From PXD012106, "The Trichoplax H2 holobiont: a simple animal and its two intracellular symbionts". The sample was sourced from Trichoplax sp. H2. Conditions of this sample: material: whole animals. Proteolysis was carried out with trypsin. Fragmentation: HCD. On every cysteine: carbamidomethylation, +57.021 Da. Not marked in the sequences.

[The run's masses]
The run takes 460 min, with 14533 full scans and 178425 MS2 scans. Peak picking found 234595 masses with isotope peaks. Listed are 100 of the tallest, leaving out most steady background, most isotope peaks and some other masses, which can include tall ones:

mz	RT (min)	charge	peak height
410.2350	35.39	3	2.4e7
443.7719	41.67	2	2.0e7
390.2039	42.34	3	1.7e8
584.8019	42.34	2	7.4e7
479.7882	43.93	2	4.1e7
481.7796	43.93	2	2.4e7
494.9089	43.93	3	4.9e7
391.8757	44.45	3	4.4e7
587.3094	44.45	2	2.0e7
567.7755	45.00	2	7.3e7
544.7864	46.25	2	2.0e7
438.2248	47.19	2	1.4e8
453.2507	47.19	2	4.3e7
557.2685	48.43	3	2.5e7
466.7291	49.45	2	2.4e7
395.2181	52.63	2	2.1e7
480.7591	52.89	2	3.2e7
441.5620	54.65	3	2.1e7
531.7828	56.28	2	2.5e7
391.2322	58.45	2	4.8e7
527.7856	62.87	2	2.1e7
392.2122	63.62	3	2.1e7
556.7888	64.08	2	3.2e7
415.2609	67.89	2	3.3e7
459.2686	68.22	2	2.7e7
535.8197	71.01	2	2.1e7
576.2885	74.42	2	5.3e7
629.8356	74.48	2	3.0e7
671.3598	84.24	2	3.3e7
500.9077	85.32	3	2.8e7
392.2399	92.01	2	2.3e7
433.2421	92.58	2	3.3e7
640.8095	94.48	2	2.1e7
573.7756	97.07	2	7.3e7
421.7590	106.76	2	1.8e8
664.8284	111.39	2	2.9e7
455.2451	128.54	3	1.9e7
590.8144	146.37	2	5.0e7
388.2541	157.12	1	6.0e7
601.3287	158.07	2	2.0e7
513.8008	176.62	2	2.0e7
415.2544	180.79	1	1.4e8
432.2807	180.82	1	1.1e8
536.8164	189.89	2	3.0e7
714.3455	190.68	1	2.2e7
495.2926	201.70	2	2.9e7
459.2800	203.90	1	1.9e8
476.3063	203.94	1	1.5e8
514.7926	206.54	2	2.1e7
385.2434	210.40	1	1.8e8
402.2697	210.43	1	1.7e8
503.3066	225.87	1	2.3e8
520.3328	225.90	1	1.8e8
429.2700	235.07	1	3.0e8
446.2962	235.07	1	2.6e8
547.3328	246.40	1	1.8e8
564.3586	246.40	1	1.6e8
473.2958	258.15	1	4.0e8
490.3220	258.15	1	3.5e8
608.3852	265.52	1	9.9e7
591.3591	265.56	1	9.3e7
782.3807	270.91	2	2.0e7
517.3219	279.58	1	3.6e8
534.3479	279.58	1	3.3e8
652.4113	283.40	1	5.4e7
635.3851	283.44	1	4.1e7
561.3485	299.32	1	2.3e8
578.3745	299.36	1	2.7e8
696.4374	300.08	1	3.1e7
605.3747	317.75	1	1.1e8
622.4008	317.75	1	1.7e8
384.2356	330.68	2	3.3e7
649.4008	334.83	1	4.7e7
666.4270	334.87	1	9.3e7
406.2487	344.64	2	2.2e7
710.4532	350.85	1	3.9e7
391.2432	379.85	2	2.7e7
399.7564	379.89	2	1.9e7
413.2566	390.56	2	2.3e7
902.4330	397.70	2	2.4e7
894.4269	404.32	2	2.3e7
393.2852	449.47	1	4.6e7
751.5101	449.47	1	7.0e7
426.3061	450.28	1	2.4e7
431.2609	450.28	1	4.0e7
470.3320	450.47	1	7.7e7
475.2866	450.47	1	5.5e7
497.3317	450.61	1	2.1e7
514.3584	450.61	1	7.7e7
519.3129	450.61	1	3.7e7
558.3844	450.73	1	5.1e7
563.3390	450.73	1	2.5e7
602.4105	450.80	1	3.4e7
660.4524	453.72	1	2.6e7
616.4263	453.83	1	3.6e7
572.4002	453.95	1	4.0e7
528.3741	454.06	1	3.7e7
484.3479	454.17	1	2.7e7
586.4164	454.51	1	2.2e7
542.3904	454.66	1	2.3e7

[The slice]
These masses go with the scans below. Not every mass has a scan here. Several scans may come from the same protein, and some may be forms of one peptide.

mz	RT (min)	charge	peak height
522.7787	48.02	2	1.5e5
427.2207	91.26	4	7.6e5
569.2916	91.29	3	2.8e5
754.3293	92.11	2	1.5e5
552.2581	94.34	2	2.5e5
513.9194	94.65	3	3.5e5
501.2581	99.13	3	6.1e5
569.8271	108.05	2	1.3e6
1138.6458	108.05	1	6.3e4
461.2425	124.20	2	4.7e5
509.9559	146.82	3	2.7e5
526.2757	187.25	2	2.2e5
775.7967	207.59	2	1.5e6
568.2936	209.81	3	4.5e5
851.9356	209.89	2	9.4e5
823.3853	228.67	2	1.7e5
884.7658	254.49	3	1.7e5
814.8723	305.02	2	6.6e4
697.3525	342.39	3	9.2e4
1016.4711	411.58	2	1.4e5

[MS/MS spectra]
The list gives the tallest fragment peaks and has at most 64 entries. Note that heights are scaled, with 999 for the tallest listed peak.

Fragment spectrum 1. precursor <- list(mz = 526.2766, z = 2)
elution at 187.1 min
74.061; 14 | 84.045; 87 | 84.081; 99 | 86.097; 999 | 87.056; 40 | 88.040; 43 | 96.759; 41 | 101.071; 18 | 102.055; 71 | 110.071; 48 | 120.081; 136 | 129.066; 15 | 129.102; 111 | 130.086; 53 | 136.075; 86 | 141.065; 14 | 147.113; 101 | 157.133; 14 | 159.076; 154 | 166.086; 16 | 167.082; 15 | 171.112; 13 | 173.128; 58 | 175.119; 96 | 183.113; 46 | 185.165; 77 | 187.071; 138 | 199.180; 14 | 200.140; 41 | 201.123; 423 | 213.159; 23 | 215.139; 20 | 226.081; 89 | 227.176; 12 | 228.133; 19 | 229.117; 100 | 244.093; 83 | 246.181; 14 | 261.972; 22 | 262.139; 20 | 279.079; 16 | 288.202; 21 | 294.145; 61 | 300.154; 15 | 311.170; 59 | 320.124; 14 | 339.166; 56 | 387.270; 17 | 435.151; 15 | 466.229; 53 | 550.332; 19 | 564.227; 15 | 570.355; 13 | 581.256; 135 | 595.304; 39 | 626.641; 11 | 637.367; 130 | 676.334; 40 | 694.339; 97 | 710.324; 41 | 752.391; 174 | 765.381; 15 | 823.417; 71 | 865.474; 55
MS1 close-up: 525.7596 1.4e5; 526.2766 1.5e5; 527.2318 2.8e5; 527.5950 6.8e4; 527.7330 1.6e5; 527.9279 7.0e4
Best match: DALDSYVIR
Assignment confidence: 0.99
Also possible: none found
Protein: Propionyl-CoA carboxylase alpha chain, mitochondrial (TRIADDRAFT_49717, B3RM07, Trichoplax adhaerens)
Identified fragments: 175.119 is y1; 288.202 is y2; 387.270 is y3; 550.332 is y4; 637.367 is y5; 752.391 is y6; 865.474 is y7; 187.071 is b2; 300.154 is b3; 88.040 is a1; 159.076 is a2; 185.165 is internal VI-CO; 201.123 is internal LD-CO; 213.159 is internal VI; 229.117 is internal LD; 86.097 is imm. L/I; 136.075 is imm. Y

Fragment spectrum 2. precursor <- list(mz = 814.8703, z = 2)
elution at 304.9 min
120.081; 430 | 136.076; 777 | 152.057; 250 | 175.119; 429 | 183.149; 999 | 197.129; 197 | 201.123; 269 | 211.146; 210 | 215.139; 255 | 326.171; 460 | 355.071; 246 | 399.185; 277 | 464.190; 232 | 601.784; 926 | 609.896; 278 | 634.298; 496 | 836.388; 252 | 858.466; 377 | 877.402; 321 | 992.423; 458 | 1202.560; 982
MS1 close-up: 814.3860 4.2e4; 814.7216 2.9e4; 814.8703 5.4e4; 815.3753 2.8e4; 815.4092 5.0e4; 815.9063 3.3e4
Best match: [Gln->pyro-Glu]-QSDIPIDGWAVECR
Assignment confidence: 0.90
Also possible: none found
Protein: Propionyl-CoA carboxylase alpha chain, mitochondrial (TRIADDRAFT_49717, B3RM07, Trichoplax adhaerens)
Identified fragments: 175.119 is y1; 464.190 is y3; 634.298 is y5; 877.402 is y7; 992.423 is y8; 1202.560 is y10; 601.784 is y10 2+; 183.149 is internal IP-CO; 211.146 is internal IP; 326.171 is internal DIP

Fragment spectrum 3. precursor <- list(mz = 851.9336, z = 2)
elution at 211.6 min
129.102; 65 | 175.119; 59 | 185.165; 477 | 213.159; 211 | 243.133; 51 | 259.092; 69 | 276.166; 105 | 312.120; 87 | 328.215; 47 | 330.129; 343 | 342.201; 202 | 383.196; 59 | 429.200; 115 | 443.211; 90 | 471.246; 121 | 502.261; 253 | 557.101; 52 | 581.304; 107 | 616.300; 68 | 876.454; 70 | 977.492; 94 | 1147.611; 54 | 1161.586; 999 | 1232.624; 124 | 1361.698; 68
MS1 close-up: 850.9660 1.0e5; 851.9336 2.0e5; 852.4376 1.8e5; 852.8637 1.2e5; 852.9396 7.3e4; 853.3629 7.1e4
Best match: VIEEAPSTFLNPETR
Assignment confidence: 0.99
Also possible: none found
Protein: Propionyl-CoA carboxylase alpha chain, mitochondrial (TRIADDRAFT_49717, B3RM07, Trichoplax adhaerens)
Identified fragments: 175.119 is y1; 276.166 is y2; 502.261 is y4; 616.300 is y5; 876.454 is y7; 977.492 is y8; 1161.586 is y10; 1232.624 is y11; 213.159 is b2; 342.201 is b3; 471.246 is b4; 185.165 is a2; 243.133 is internal IE; 259.092 is internal EE; 312.120 is internal EEA-H2O; 330.129 is internal EEA; 443.211 is internal IEEA

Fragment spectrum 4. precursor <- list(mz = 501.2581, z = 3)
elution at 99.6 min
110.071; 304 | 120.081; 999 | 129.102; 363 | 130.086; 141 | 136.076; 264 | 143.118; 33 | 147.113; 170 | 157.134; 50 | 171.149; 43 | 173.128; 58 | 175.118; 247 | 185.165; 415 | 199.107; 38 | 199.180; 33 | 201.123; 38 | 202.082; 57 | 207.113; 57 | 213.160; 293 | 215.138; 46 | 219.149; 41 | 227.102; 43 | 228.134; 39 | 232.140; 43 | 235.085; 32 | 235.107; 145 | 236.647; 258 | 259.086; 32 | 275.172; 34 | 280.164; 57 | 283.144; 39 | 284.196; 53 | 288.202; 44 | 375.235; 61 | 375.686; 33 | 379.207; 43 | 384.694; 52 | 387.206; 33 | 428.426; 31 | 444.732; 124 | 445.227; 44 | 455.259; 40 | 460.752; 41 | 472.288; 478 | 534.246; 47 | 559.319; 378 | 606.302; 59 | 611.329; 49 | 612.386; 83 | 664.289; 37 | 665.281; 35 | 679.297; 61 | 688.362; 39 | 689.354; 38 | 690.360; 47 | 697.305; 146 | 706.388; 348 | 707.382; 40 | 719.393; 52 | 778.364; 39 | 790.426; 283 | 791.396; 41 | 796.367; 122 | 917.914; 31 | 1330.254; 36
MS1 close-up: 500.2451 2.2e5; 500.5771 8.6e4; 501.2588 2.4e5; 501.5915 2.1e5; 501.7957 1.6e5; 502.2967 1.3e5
Best match: IQHCGTVFSPTVR
Assignment confidence: 0.99
Also possible: none found
Protein: Propionyl-CoA carboxylase alpha chain, mitochondrial (TRIADDRAFT_49717, B3RM07, Trichoplax adhaerens)
Identified fragments: 175.118 is y1; 375.235 is y3; 472.288 is y4; 236.647 is y4 2+; 559.319 is y5; 280.164 is y5 2+; 706.388 is y6; 379.207 is b3; 697.305 is b6; 455.259 is y4-NH3; 228.134 is y4-NH3 2+; 689.354 is y6-NH3; 679.297 is b6-H2O; 778.364 is b7-H2O; 173.128 is internal TV-CO; 199.107 is internal PT; 201.123 is internal TV; 207.113 is internal FS-CO; 235.107 is internal FS; 110.071 is imm. H; 120.081 is imm. F

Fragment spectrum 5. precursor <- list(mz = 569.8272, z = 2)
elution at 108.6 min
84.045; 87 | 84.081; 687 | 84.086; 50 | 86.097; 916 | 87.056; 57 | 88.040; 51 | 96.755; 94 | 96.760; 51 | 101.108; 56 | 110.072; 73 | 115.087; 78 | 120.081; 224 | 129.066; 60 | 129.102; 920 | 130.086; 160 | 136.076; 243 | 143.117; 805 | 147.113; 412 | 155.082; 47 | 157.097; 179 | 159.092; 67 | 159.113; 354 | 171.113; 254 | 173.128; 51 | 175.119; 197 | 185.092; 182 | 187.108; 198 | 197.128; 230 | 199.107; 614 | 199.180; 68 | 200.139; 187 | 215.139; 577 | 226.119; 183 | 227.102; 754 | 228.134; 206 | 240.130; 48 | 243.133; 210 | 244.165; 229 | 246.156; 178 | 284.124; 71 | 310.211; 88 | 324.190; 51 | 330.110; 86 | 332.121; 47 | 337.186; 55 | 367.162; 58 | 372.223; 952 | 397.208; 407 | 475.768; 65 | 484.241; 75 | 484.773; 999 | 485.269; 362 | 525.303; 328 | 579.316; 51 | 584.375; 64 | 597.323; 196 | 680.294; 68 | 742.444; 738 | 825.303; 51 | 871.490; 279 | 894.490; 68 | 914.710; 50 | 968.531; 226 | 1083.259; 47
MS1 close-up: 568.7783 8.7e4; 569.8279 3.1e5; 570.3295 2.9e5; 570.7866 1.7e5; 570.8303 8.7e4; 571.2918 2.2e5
Best match: AVPEGTVLPQK
Assignment confidence: 0.99
Also possible: none found
Protein: Nicotinamide phosphoribosyltransferase (TRIADDRAFT_20412, B3RP13, Trichoplax adhaerens)
Identified fragments: 147.113 is y1; 372.223 is y3; 584.375 is y5; 742.444 is y7; 871.490 is y8; 968.531 is y9; 484.773 is y9 2+; 171.113 is b2; 397.208 is b4; 129.102 is y1-H2O; 130.086 is y1-NH3; 475.768 is y9-H2O 2+; 525.303 is y10-H2O 2+; 143.117 is a2; 197.128 is internal VP; 199.107 is internal PE-CO; 226.119 is internal PQ; 227.102 is internal PE; 284.124 is internal PEG; 310.211 is internal VLP; 484.241 is internal PEGTV; 597.323 is internal PEGTVL; 84.045 is imm. E-H2O; 84.081 is imm. K-NH3; 86.097 is imm. L/I; 101.108 is imm. K

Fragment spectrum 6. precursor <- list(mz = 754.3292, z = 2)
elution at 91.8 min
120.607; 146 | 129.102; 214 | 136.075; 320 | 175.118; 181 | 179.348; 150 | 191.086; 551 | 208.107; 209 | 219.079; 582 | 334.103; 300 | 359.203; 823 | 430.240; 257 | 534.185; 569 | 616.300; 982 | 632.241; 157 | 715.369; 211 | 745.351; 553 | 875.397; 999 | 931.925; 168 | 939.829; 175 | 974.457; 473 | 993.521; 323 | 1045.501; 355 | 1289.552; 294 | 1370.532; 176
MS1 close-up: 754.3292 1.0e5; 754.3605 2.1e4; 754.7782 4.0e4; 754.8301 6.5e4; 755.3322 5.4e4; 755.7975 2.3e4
Best match: M[Oxidation]ADEAVCVGEAPSR
Assignment confidence: 0.99
Also possible: none found
Protein: Propionyl-CoA carboxylase alpha chain, mitochondrial (TRIADDRAFT_49717, B3RM07, Trichoplax adhaerens)
Identified fragments: 175.118 is y1; 359.203 is y3; 430.240 is y4; 616.300 is y6; 715.369 is y7; 875.397 is y8; 974.457 is y9; 1045.501 is y10; 1289.552 is y12; 219.079 is b2; 334.103 is b3; 534.185 is b5; 191.086 is a2

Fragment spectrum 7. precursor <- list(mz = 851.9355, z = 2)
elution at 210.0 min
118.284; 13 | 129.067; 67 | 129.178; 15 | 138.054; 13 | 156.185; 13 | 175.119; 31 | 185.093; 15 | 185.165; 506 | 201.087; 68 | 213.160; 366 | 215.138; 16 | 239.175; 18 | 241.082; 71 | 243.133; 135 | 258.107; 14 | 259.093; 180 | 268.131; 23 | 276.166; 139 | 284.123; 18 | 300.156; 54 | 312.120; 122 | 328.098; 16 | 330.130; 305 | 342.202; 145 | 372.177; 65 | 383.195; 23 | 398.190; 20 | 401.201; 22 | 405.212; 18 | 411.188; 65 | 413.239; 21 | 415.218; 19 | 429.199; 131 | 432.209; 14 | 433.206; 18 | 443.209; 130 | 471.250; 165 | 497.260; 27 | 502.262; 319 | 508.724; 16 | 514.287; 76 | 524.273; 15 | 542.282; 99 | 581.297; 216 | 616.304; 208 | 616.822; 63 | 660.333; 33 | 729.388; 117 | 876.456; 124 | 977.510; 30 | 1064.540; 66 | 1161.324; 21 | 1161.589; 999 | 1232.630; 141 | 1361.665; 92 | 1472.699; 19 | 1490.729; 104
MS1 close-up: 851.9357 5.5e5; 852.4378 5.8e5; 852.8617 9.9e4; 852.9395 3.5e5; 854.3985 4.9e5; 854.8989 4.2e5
The same precursor as scan 3, but 2 min earlier. Shared peaks include that scan's y1, y2, y4, y5, y7, y8, y10 and y11.
Best match: VIEEAPSTFLNPETR
Assignment confidence: 0.99
Also possible: none found
Protein: Propionyl-CoA carboxylase alpha chain, mitochondrial (TRIADDRAFT_49717, B3RM07, Trichoplax adhaerens)
Identified fragments: 175.119 is y1; 276.166 is y2; 405.212 is y3; 502.262 is y4; 616.304 is y5; 729.388 is y6; 876.456 is y7; 977.510 is y8; 1064.540 is y9; 1161.589 is y10; 581.297 is y10 2+; 1232.630 is y11; 616.822 is y11 2+; 1361.665 is y12; 1490.729 is y13; 213.160 is b2; 342.202 is b3; 471.250 is b4; 542.282 is b5; 1472.699 is y13-H2O; 524.273 is b5-H2O; 185.165 is a2; 514.287 is a5; 185.093 is internal PS; 201.087 is internal EA; 215.138 is internal IE-CO; 241.082 is internal EE-H2O; 243.133 is internal IE; 259.093 is internal EE; 312.120 is internal EEA-H2O; 330.130 is internal EEA; 372.177 is internal IEE; 433.206 is internal PSTF; 660.333 is internal PSTFLN

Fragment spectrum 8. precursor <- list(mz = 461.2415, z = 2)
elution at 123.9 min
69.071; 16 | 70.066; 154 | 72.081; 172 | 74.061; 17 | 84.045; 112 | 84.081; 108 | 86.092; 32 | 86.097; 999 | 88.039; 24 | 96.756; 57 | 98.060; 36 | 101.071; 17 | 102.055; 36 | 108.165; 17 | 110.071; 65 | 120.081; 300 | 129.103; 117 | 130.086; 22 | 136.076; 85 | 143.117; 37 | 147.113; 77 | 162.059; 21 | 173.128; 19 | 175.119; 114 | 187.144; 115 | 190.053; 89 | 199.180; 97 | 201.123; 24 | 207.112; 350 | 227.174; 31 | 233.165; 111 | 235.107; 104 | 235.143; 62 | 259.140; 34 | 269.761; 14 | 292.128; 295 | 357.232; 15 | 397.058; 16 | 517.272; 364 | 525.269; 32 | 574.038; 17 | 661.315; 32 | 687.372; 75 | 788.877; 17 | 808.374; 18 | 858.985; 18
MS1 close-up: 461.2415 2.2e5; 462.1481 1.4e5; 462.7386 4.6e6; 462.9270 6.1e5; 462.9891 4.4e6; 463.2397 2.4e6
Best match: SFGLPSTGR
Assignment confidence: 0.65
Also possible: none found
Protein: Propionyl-CoA carboxylase alpha chain, mitochondrial (TRIADDRAFT_49717, B3RM07, Trichoplax adhaerens), if the peptide is right
Identified fragments: 175.119 is y1; 517.272 is y5; 259.140 is y5 2+; 687.372 is y7; 235.107 is b2; 292.128 is b3; 207.112 is a2; 70.066 is imm. P; 74.061 is imm. T; 86.097 is imm. L/I; 120.081 is imm. F

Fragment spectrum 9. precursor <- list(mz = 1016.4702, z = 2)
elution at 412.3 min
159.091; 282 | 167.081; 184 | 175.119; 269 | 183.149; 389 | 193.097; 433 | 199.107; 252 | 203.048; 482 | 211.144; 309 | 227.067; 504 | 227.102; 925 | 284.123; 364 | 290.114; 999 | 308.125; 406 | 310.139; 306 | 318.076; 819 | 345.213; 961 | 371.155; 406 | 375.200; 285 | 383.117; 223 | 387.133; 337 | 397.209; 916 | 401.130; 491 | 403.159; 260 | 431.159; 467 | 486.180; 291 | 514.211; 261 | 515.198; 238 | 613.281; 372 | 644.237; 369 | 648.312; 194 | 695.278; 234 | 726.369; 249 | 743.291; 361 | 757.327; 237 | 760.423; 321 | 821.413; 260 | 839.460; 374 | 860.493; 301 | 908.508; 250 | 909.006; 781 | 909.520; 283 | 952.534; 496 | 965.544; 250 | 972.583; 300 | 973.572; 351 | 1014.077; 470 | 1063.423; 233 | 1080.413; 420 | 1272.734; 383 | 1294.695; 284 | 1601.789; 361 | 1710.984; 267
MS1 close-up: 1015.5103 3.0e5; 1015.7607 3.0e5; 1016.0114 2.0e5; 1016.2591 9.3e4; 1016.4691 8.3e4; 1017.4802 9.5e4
Best match: [Acetyl]-CDICFDNLLLLTDSYK
Assignment confidence: 0.99
Also possible: none found
Protein: Nicotinamide phosphoribosyltransferase (TRIADDRAFT_20412, B3RP13, Trichoplax adhaerens)
Identified fragments: 397.209 is y3; 613.281 is y5; 726.369 is y6; 839.460 is y7; 952.534 is y8; 1294.695 is y11; 1601.789 is y13; 203.048 is b1; 318.076 is b2; 431.159 is b3; 1080.413 is b8

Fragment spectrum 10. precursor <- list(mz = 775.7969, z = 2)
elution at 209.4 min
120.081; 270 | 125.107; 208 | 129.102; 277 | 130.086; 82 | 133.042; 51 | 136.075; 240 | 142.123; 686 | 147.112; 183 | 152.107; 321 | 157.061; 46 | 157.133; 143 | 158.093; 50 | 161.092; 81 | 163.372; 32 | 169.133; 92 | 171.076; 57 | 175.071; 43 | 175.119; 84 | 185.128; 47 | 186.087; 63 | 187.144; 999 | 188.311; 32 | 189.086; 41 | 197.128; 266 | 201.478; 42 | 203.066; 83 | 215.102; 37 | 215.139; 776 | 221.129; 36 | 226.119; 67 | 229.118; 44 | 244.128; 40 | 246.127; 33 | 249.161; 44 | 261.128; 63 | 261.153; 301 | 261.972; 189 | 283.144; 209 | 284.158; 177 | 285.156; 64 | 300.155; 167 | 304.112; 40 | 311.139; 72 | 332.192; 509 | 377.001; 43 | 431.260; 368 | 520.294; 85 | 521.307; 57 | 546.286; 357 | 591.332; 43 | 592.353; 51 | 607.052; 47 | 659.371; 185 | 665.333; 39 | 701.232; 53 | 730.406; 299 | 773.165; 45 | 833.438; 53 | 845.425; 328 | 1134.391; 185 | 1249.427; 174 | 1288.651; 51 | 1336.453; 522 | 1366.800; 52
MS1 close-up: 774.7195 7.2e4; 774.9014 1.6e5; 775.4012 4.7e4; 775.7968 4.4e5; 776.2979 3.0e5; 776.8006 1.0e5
Best match: not identified

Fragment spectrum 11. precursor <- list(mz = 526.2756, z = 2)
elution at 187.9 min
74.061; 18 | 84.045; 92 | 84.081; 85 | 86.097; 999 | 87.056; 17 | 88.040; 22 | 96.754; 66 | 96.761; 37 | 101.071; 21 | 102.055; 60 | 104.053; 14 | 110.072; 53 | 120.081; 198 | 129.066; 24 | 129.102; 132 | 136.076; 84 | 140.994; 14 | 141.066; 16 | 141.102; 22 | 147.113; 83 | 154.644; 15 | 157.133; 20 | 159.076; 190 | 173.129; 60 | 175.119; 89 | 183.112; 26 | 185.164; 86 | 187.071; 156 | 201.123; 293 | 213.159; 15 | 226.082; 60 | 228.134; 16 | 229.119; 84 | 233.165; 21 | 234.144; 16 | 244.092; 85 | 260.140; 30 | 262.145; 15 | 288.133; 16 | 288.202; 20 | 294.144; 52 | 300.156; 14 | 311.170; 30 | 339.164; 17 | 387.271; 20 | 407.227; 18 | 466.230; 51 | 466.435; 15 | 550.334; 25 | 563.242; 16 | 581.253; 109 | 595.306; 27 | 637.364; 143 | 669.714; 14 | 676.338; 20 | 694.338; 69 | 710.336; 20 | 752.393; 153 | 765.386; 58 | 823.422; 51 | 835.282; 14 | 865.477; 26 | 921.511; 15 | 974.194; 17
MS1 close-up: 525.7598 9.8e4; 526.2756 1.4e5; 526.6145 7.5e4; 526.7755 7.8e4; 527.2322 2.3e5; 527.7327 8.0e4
The same precursor as scan 1. Shared peaks include that scan's b3, y1, y2, y3, y4, y5, y6 and y7.
Best match: DALDSYVIR
Assignment confidence: 0.99
Also possible: none found
Protein: Propionyl-CoA carboxylase alpha chain, mitochondrial (TRIADDRAFT_49717, B3RM07, Trichoplax adhaerens)
Identified fragments: 175.119 is y1; 288.202 is y2; 387.271 is y3; 550.334 is y4; 637.364 is y5; 752.393 is y6; 865.477 is y7; 187.071 is b2; 300.156 is b3; 88.040 is a1; 159.076 is a2; 185.164 is internal VI-CO; 201.123 is internal LD-CO; 213.159 is internal VI; 229.119 is internal LD; 86.097 is imm. L/I; 136.076 is imm. Y

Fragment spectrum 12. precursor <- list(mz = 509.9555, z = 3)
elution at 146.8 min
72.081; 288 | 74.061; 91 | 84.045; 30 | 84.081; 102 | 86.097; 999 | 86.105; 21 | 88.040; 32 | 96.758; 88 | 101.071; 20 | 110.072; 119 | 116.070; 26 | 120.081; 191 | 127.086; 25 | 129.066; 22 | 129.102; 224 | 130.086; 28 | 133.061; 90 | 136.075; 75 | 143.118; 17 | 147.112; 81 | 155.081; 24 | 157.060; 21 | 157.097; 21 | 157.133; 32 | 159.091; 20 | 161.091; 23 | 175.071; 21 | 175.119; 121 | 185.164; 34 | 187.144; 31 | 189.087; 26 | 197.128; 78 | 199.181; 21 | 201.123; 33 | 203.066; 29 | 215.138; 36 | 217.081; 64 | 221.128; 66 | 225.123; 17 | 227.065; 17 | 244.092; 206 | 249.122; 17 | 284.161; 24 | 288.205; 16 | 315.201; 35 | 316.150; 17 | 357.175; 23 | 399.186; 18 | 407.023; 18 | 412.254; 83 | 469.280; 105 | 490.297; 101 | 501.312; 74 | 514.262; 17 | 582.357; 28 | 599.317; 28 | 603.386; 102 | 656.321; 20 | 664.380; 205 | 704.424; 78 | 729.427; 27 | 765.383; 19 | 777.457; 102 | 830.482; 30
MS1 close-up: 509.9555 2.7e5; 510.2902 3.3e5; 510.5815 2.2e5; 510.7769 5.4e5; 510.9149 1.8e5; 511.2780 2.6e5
Best match: ALKDNGVTFIGPPAK
Assignment confidence: 0.99
Also possible: none found
Protein: Propionyl-CoA carboxylase alpha chain, mitochondrial (TRIADDRAFT_49717, B3RM07, Trichoplax adhaerens)
Identified fragments: 147.112 is y1; 74.061 is y1 2+; 315.201 is y3; 412.254 is y4; 469.280 is y5; 582.357 is y6; 729.427 is y7; 830.482 is y8; 599.317 is b6; 129.102 is y1-H2O; 130.086 is y1-NH3; 201.123 is y2-NH3; 157.133 is a2; 127.086 is internal GP-CO; 155.081 is internal GP; 157.097 is internal GV; 221.128 is internal TF-CO; 249.122 is internal TF; 72.081 is imm. V; 84.081 is imm. K-NH3; 86.097 is imm. L/I; 88.040 is imm. D; 120.081 is imm. F
Likely interfering peptide: SDLTITTIR, 2+, precursor 510.29. Ions: 175.119 is y1; 203.066 is b2; 288.205 is y2; 316.150 is b3; 490.297 is y4; 603.386 is y5; 704.424 is y6

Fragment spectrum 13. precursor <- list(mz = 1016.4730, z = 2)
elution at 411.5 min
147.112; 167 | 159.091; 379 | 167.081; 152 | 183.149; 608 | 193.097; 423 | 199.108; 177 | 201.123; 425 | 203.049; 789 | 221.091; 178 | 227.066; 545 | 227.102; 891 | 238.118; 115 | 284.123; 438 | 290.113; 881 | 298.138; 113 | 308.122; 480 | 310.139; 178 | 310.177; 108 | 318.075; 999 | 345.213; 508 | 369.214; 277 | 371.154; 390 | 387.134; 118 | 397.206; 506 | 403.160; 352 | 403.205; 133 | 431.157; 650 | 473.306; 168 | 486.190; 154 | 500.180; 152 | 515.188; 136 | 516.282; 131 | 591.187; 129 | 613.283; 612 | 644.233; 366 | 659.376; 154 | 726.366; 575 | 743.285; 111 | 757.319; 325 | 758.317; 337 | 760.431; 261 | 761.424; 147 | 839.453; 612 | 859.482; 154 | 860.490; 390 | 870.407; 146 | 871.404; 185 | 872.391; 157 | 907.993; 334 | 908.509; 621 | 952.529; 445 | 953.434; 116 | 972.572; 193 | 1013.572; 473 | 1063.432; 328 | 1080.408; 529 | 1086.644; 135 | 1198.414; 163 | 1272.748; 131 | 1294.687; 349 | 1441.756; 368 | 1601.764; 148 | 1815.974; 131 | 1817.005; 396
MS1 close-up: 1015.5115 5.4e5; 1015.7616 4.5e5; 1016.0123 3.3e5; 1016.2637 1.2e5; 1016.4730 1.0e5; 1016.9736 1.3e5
Same precursor as scan 9. Recurring here: scan 9's b8, y3, y5, y6, y7, y8, y11 and y13.
Best match: [Acetyl]-CDICFDNLLLLTDSYK
Assignment confidence: 0.99
Also possible: none found
Protein: Nicotinamide phosphoribosyltransferase (TRIADDRAFT_20412, B3RP13, Trichoplax adhaerens)
Identified fragments: 147.112 is y1; 310.177 is y2; 397.206 is y3; 613.283 is y5; 726.366 is y6; 839.453 is y7; 952.529 is y8; 1294.687 is y11; 1441.756 is y12; 1601.764 is y13; 203.049 is b1; 318.075 is b2; 431.157 is b3; 591.187 is b4; 1080.408 is b8; 403.160 is a3
Likely interfering peptide: GYSIPECQEILPSADDGAEPLPEGLFWLLVTGEKPTK, 4+, precursor 1015.01. Ions: 221.091 is b2; 308.122 is b3; 345.213 is y3; 473.306 is y4; 659.376 is y6; 859.482 is y8; 972.572 is y9

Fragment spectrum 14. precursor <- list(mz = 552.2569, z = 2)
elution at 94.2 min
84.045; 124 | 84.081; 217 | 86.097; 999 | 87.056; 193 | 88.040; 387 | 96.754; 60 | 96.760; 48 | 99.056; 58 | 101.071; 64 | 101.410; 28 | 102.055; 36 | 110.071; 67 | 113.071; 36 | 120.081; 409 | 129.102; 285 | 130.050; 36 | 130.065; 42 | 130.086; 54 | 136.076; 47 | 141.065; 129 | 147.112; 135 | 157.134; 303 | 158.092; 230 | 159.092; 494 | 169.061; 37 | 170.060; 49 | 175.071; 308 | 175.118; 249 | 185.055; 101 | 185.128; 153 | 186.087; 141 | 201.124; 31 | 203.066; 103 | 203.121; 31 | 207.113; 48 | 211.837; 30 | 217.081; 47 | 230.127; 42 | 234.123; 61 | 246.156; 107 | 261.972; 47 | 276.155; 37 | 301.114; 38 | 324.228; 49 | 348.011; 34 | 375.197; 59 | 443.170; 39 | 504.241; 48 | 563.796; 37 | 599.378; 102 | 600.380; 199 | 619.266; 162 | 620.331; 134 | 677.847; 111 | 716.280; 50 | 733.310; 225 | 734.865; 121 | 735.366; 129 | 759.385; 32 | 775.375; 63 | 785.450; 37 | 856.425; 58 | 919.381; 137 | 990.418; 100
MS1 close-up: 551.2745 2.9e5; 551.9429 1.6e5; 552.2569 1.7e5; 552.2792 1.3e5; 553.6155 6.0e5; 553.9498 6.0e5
Best match: IAWNDEEAR
Assignment confidence: 0.99
Also possible: none found
Protein: Propionyl-CoA carboxylase alpha chain, mitochondrial (TRIADDRAFT_49717, B3RM07, Trichoplax adhaerens)
Identified fragments: 175.118 is y1; 246.156 is y2; 375.197 is y3; 504.241 is y4; 619.266 is y5; 733.310 is y6; 919.381 is y7; 990.418 is y8; 185.128 is b2; 158.092 is y1-NH3; 716.280 is y6-NH3; 157.134 is a2; 84.045 is imm. E-H2O; 86.097 is imm. L/I; 87.056 is imm. N; 88.040 is imm. D; 102.055 is imm. E; 159.092 is imm. W

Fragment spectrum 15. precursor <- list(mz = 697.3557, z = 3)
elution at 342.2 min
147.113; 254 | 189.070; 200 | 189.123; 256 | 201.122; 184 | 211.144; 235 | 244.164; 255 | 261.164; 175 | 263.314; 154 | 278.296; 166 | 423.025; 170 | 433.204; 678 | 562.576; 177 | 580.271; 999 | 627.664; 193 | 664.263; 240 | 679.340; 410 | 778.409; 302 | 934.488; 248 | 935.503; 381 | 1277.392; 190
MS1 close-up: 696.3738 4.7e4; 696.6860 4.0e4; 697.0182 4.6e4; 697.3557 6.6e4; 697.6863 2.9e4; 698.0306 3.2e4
Best match: none found

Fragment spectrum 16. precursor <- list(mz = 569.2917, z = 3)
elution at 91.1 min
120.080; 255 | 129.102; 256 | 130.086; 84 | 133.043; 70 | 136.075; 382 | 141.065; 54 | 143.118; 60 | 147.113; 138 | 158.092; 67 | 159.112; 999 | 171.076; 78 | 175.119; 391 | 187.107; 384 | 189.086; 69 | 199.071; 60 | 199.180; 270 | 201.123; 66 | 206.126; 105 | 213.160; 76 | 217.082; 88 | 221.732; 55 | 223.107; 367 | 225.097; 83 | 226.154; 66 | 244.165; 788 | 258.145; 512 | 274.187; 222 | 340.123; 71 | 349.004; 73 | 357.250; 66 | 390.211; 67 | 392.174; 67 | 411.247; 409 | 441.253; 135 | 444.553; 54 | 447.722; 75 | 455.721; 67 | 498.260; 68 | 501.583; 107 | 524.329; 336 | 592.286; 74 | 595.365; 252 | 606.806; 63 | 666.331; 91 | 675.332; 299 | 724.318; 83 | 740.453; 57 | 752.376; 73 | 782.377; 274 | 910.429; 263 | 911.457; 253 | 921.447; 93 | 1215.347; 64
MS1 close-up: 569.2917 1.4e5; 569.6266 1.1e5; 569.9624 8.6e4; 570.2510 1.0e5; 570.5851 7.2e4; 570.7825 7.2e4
Best match: SVAVHSDVDSNALHVR
Assignment confidence: 0.99
Also possible: none found
Protein: Propionyl-CoA carboxylase alpha chain, mitochondrial (TRIADDRAFT_49717, B3RM07, Trichoplax adhaerens)
Identified fragments: 175.119 is y1; 274.187 is y2; 411.247 is y3; 206.126 is y3 2+; 524.329 is y4; 595.365 is y5; 911.457 is y8; 606.806 is y11 2+; 675.332 is y12 2+; 187.107 is b2; 258.145 is b3; 910.429 is b9; 455.721 is b9 2+; 158.092 is y1-NH3; 390.211 is y7-NH3 2+; 447.722 is y8-NH3 2+; 666.331 is y12-H2O 2+; 159.112 is a2; 225.097 is internal HS; 340.123 is internal HSD

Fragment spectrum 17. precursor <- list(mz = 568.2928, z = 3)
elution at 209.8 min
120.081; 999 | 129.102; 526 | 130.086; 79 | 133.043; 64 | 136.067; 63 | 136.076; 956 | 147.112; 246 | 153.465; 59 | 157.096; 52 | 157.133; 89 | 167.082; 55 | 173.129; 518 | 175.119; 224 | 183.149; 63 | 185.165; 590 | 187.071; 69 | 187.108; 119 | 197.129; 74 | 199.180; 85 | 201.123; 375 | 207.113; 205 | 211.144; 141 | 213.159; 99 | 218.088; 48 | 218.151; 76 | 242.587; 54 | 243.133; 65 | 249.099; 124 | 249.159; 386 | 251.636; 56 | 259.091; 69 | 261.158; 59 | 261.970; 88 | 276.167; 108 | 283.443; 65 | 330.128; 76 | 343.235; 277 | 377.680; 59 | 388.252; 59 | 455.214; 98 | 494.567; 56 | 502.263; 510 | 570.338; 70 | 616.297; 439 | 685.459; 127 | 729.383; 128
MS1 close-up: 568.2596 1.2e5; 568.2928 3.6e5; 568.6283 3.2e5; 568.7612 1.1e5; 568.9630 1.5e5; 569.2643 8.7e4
Same neutral mass as scan 7, at another charge and at about the same time. The peaks in common include scan 7's b2, y1, y2, y4, y5 and y6.
Best match: VIEEAPSTFLNPETR
Assignment confidence: 0.90
Also possible: none found
Protein: Propionyl-CoA carboxylase alpha chain, mitochondrial (TRIADDRAFT_49717, B3RM07, Trichoplax adhaerens)
Identified fragments: 175.119 is y1; 276.167 is y2; 502.263 is y4; 251.636 is y4 2+; 616.297 is y5; 729.383 is y6; 213.159 is b2; 185.165 is a2; 330.128 is internal EEA; 120.081 is imm. F

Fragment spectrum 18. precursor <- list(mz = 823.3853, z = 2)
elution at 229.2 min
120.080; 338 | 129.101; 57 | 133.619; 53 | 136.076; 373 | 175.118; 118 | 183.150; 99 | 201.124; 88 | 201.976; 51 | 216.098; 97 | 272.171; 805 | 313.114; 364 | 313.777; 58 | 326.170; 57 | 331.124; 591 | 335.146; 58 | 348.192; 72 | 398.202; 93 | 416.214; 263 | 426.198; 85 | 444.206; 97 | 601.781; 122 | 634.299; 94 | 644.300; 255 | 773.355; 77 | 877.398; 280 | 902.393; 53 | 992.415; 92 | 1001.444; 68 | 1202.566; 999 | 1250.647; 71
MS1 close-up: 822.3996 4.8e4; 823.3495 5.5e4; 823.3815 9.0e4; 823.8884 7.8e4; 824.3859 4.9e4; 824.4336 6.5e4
Relative to scan 2, this peptide measures about 17.03 Da heavier. Shared peaks include scan 2's y1, y5, y7, y8, y10 and y10 2+.
Best match: QSDIPIDGWAVECR
Assignment confidence: 0.99
Also possible: none found
Protein: Propionyl-CoA carboxylase alpha chain, mitochondrial (TRIADDRAFT_49717, B3RM07, Trichoplax adhaerens)
Identified fragments: 175.118 is y1; 335.146 is y2; 634.299 is y5; 877.398 is y7; 992.415 is y8; 1202.566 is y10; 601.781 is y10 2+; 216.098 is b2; 331.124 is b3; 444.206 is b4; 313.114 is b3-H2O; 426.198 is b4-H2O; 416.214 is a4; 326.170 is internal DIP

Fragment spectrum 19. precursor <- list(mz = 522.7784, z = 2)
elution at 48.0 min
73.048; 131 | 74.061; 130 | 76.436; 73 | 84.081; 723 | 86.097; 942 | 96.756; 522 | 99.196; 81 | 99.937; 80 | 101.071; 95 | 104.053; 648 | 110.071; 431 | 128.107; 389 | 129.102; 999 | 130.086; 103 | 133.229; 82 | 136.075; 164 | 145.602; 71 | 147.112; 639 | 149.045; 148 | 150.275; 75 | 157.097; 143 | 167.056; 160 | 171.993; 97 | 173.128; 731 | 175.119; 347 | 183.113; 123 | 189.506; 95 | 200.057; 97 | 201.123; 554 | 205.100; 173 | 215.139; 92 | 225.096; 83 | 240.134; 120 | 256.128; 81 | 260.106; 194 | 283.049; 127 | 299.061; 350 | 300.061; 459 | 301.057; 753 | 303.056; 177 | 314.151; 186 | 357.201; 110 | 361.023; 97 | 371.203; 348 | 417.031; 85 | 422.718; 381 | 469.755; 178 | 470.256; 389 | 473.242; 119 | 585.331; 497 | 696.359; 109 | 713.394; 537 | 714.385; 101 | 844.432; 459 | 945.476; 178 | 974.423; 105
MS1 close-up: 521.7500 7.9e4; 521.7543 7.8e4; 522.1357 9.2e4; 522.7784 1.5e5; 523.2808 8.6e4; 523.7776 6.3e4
Best match: VTMQTISHK
Assignment confidence: 0.99
Also possible: none found
Protein: Propionyl-CoA carboxylase alpha chain, mitochondrial (TRIADDRAFT_49717, B3RM07, Trichoplax adhaerens)
Identified fragments: 147.112 is y1; 371.203 is y3; 585.331 is y5; 713.394 is y6; 357.201 is y6 2+; 844.432 is y7; 422.718 is y7 2+; 945.476 is y8; 473.242 is y8 2+; 201.123 is b2; 129.102 is y1-H2O; 130.086 is y1-NH3; 696.359 is y6-NH3; 183.113 is b2-H2O; 314.151 is b3-H2O; 173.128 is a2; 215.139 is internal TI; 225.096 is internal SH; 260.106 is internal MQ; 74.061 is imm. T; 84.081 is imm. K-NH3; 86.097 is imm. L/I; 101.071 is imm. Q; 104.053 is imm. M; 110.071 is imm. H

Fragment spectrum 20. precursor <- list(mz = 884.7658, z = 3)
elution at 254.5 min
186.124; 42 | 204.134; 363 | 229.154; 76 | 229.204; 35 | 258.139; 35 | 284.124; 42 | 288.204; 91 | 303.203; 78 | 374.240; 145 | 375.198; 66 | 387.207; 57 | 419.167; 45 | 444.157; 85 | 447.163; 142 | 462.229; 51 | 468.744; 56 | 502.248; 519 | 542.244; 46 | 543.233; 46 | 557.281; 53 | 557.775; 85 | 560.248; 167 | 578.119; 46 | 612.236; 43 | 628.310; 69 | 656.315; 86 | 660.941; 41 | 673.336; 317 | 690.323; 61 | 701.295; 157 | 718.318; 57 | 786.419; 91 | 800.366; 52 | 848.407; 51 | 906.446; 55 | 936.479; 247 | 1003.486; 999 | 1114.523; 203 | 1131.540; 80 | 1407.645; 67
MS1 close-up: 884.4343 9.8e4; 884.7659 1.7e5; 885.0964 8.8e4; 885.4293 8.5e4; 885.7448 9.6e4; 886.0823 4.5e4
Best match: TGQCLIIGTYENGIQPGECSVAVGK with an M+1 precursor
Assignment confidence: 0.90
Also possible: none found
Protein: Profilin (TRIADDRAFT_35180, B3RIX1, Trichoplax adhaerens)
Identified fragments: 204.134 is y2; 303.203 is y3; 374.240 is y4; 906.446 is y9; 1003.486 is y10; 502.248 is y10 2+; 1131.540 is y11; 447.163 is b4; 560.248 is b5; 673.336 is b6; 786.419 is b7; 1407.645 is b13; 186.124 is y2-H2O; 1114.523 is y11-NH3; 557.281 is y11-H2O 2+; 542.244 is b5-H2O; 656.315 is b6-NH3; 419.167 is a4; 284.124 is internal PGE; 387.207 is internal CLI; 444.157 is internal PGEC

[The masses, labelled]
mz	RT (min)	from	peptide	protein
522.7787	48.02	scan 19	VTMQTISHK	Propionyl-CoA carboxylase alpha chain, mitochondrial (B3RM07)
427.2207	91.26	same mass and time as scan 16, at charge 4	SVAVHSDVDSNALHVR	Propionyl-CoA carboxylase alpha chain, mitochondrial (B3RM07)
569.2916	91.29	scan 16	SVAVHSDVDSNALHVR	Propionyl-CoA carboxylase alpha chain, mitochondrial (B3RM07)
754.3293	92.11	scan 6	M[Oxidation]ADEAVCVGEAPSR	Propionyl-CoA carboxylase alpha chain, mitochondrial (B3RM07)
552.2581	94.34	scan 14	IAWNDEEAR	Propionyl-CoA carboxylase alpha chain, mitochondrial (B3RM07)
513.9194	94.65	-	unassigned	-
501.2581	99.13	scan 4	IQHCGTVFSPTVR	Propionyl-CoA carboxylase alpha chain, mitochondrial (B3RM07)
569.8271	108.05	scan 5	AVPEGTVLPQK	Nicotinamide phosphoribosyltransferase (B3RP13)
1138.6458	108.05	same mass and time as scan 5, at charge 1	AVPEGTVLPQK	Nicotinamide phosphoribosyltransferase (B3RP13)
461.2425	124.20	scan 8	SFGLPSTGR (uncertain)	Propionyl-CoA carboxylase alpha chain, mitochondrial (B3RM07), if the peptide is right
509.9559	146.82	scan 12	ALKDNGVTFIGPPAK	Propionyl-CoA carboxylase alpha chain, mitochondrial (B3RM07)
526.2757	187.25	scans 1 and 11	DALDSYVIR	Propionyl-CoA carboxylase alpha chain, mitochondrial (B3RM07)
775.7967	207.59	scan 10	unassigned	-
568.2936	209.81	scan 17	VIEEAPSTFLNPETR	Propionyl-CoA carboxylase alpha chain, mitochondrial (B3RM07)
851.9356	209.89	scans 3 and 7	VIEEAPSTFLNPETR	Propionyl-CoA carboxylase alpha chain, mitochondrial (B3RM07)
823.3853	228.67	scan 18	QSDIPIDGWAVECR	Propionyl-CoA carboxylase alpha chain, mitochondrial (B3RM07)
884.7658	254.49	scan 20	TGQCLIIGTYENGIQPGECSVAVGK with an M+1 precursor	Profilin (B3RIX1)
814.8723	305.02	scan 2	[Gln->pyro-Glu]-QSDIPIDGWAVECR	Propionyl-CoA carboxylase alpha chain, mitochondrial (B3RM07)
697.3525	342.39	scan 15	unassigned	-
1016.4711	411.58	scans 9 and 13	[Acetyl]-CDICFDNLLLLTDSYK	Nicotinamide phosphoribosyltransferase (B3RP13)

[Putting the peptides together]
- Scans 1, 2, 3, 4, 6, 7, 11, 12, 14, 16, 17, 18 and 19: 9 peptides of Propionyl-CoA carboxylase alpha chain, mitochondrial (TRIADDRAFT_49717, B3RM07, Trichoplax adhaerens). These scans cover residues 55-84, 121-135, 197-205, 265-279, 352-365, 434-442, 578-586 and 592-604 of its 693 residues. Scan 8 may belong here too.
- Scans 5, 9 and 13: 2 peptides of Nicotinamide phosphoribosyltransferase (TRIADDRAFT_20412, B3RP13, Trichoplax adhaerens). These scans cover residues 2-17 and 107-117 of its 469 residues.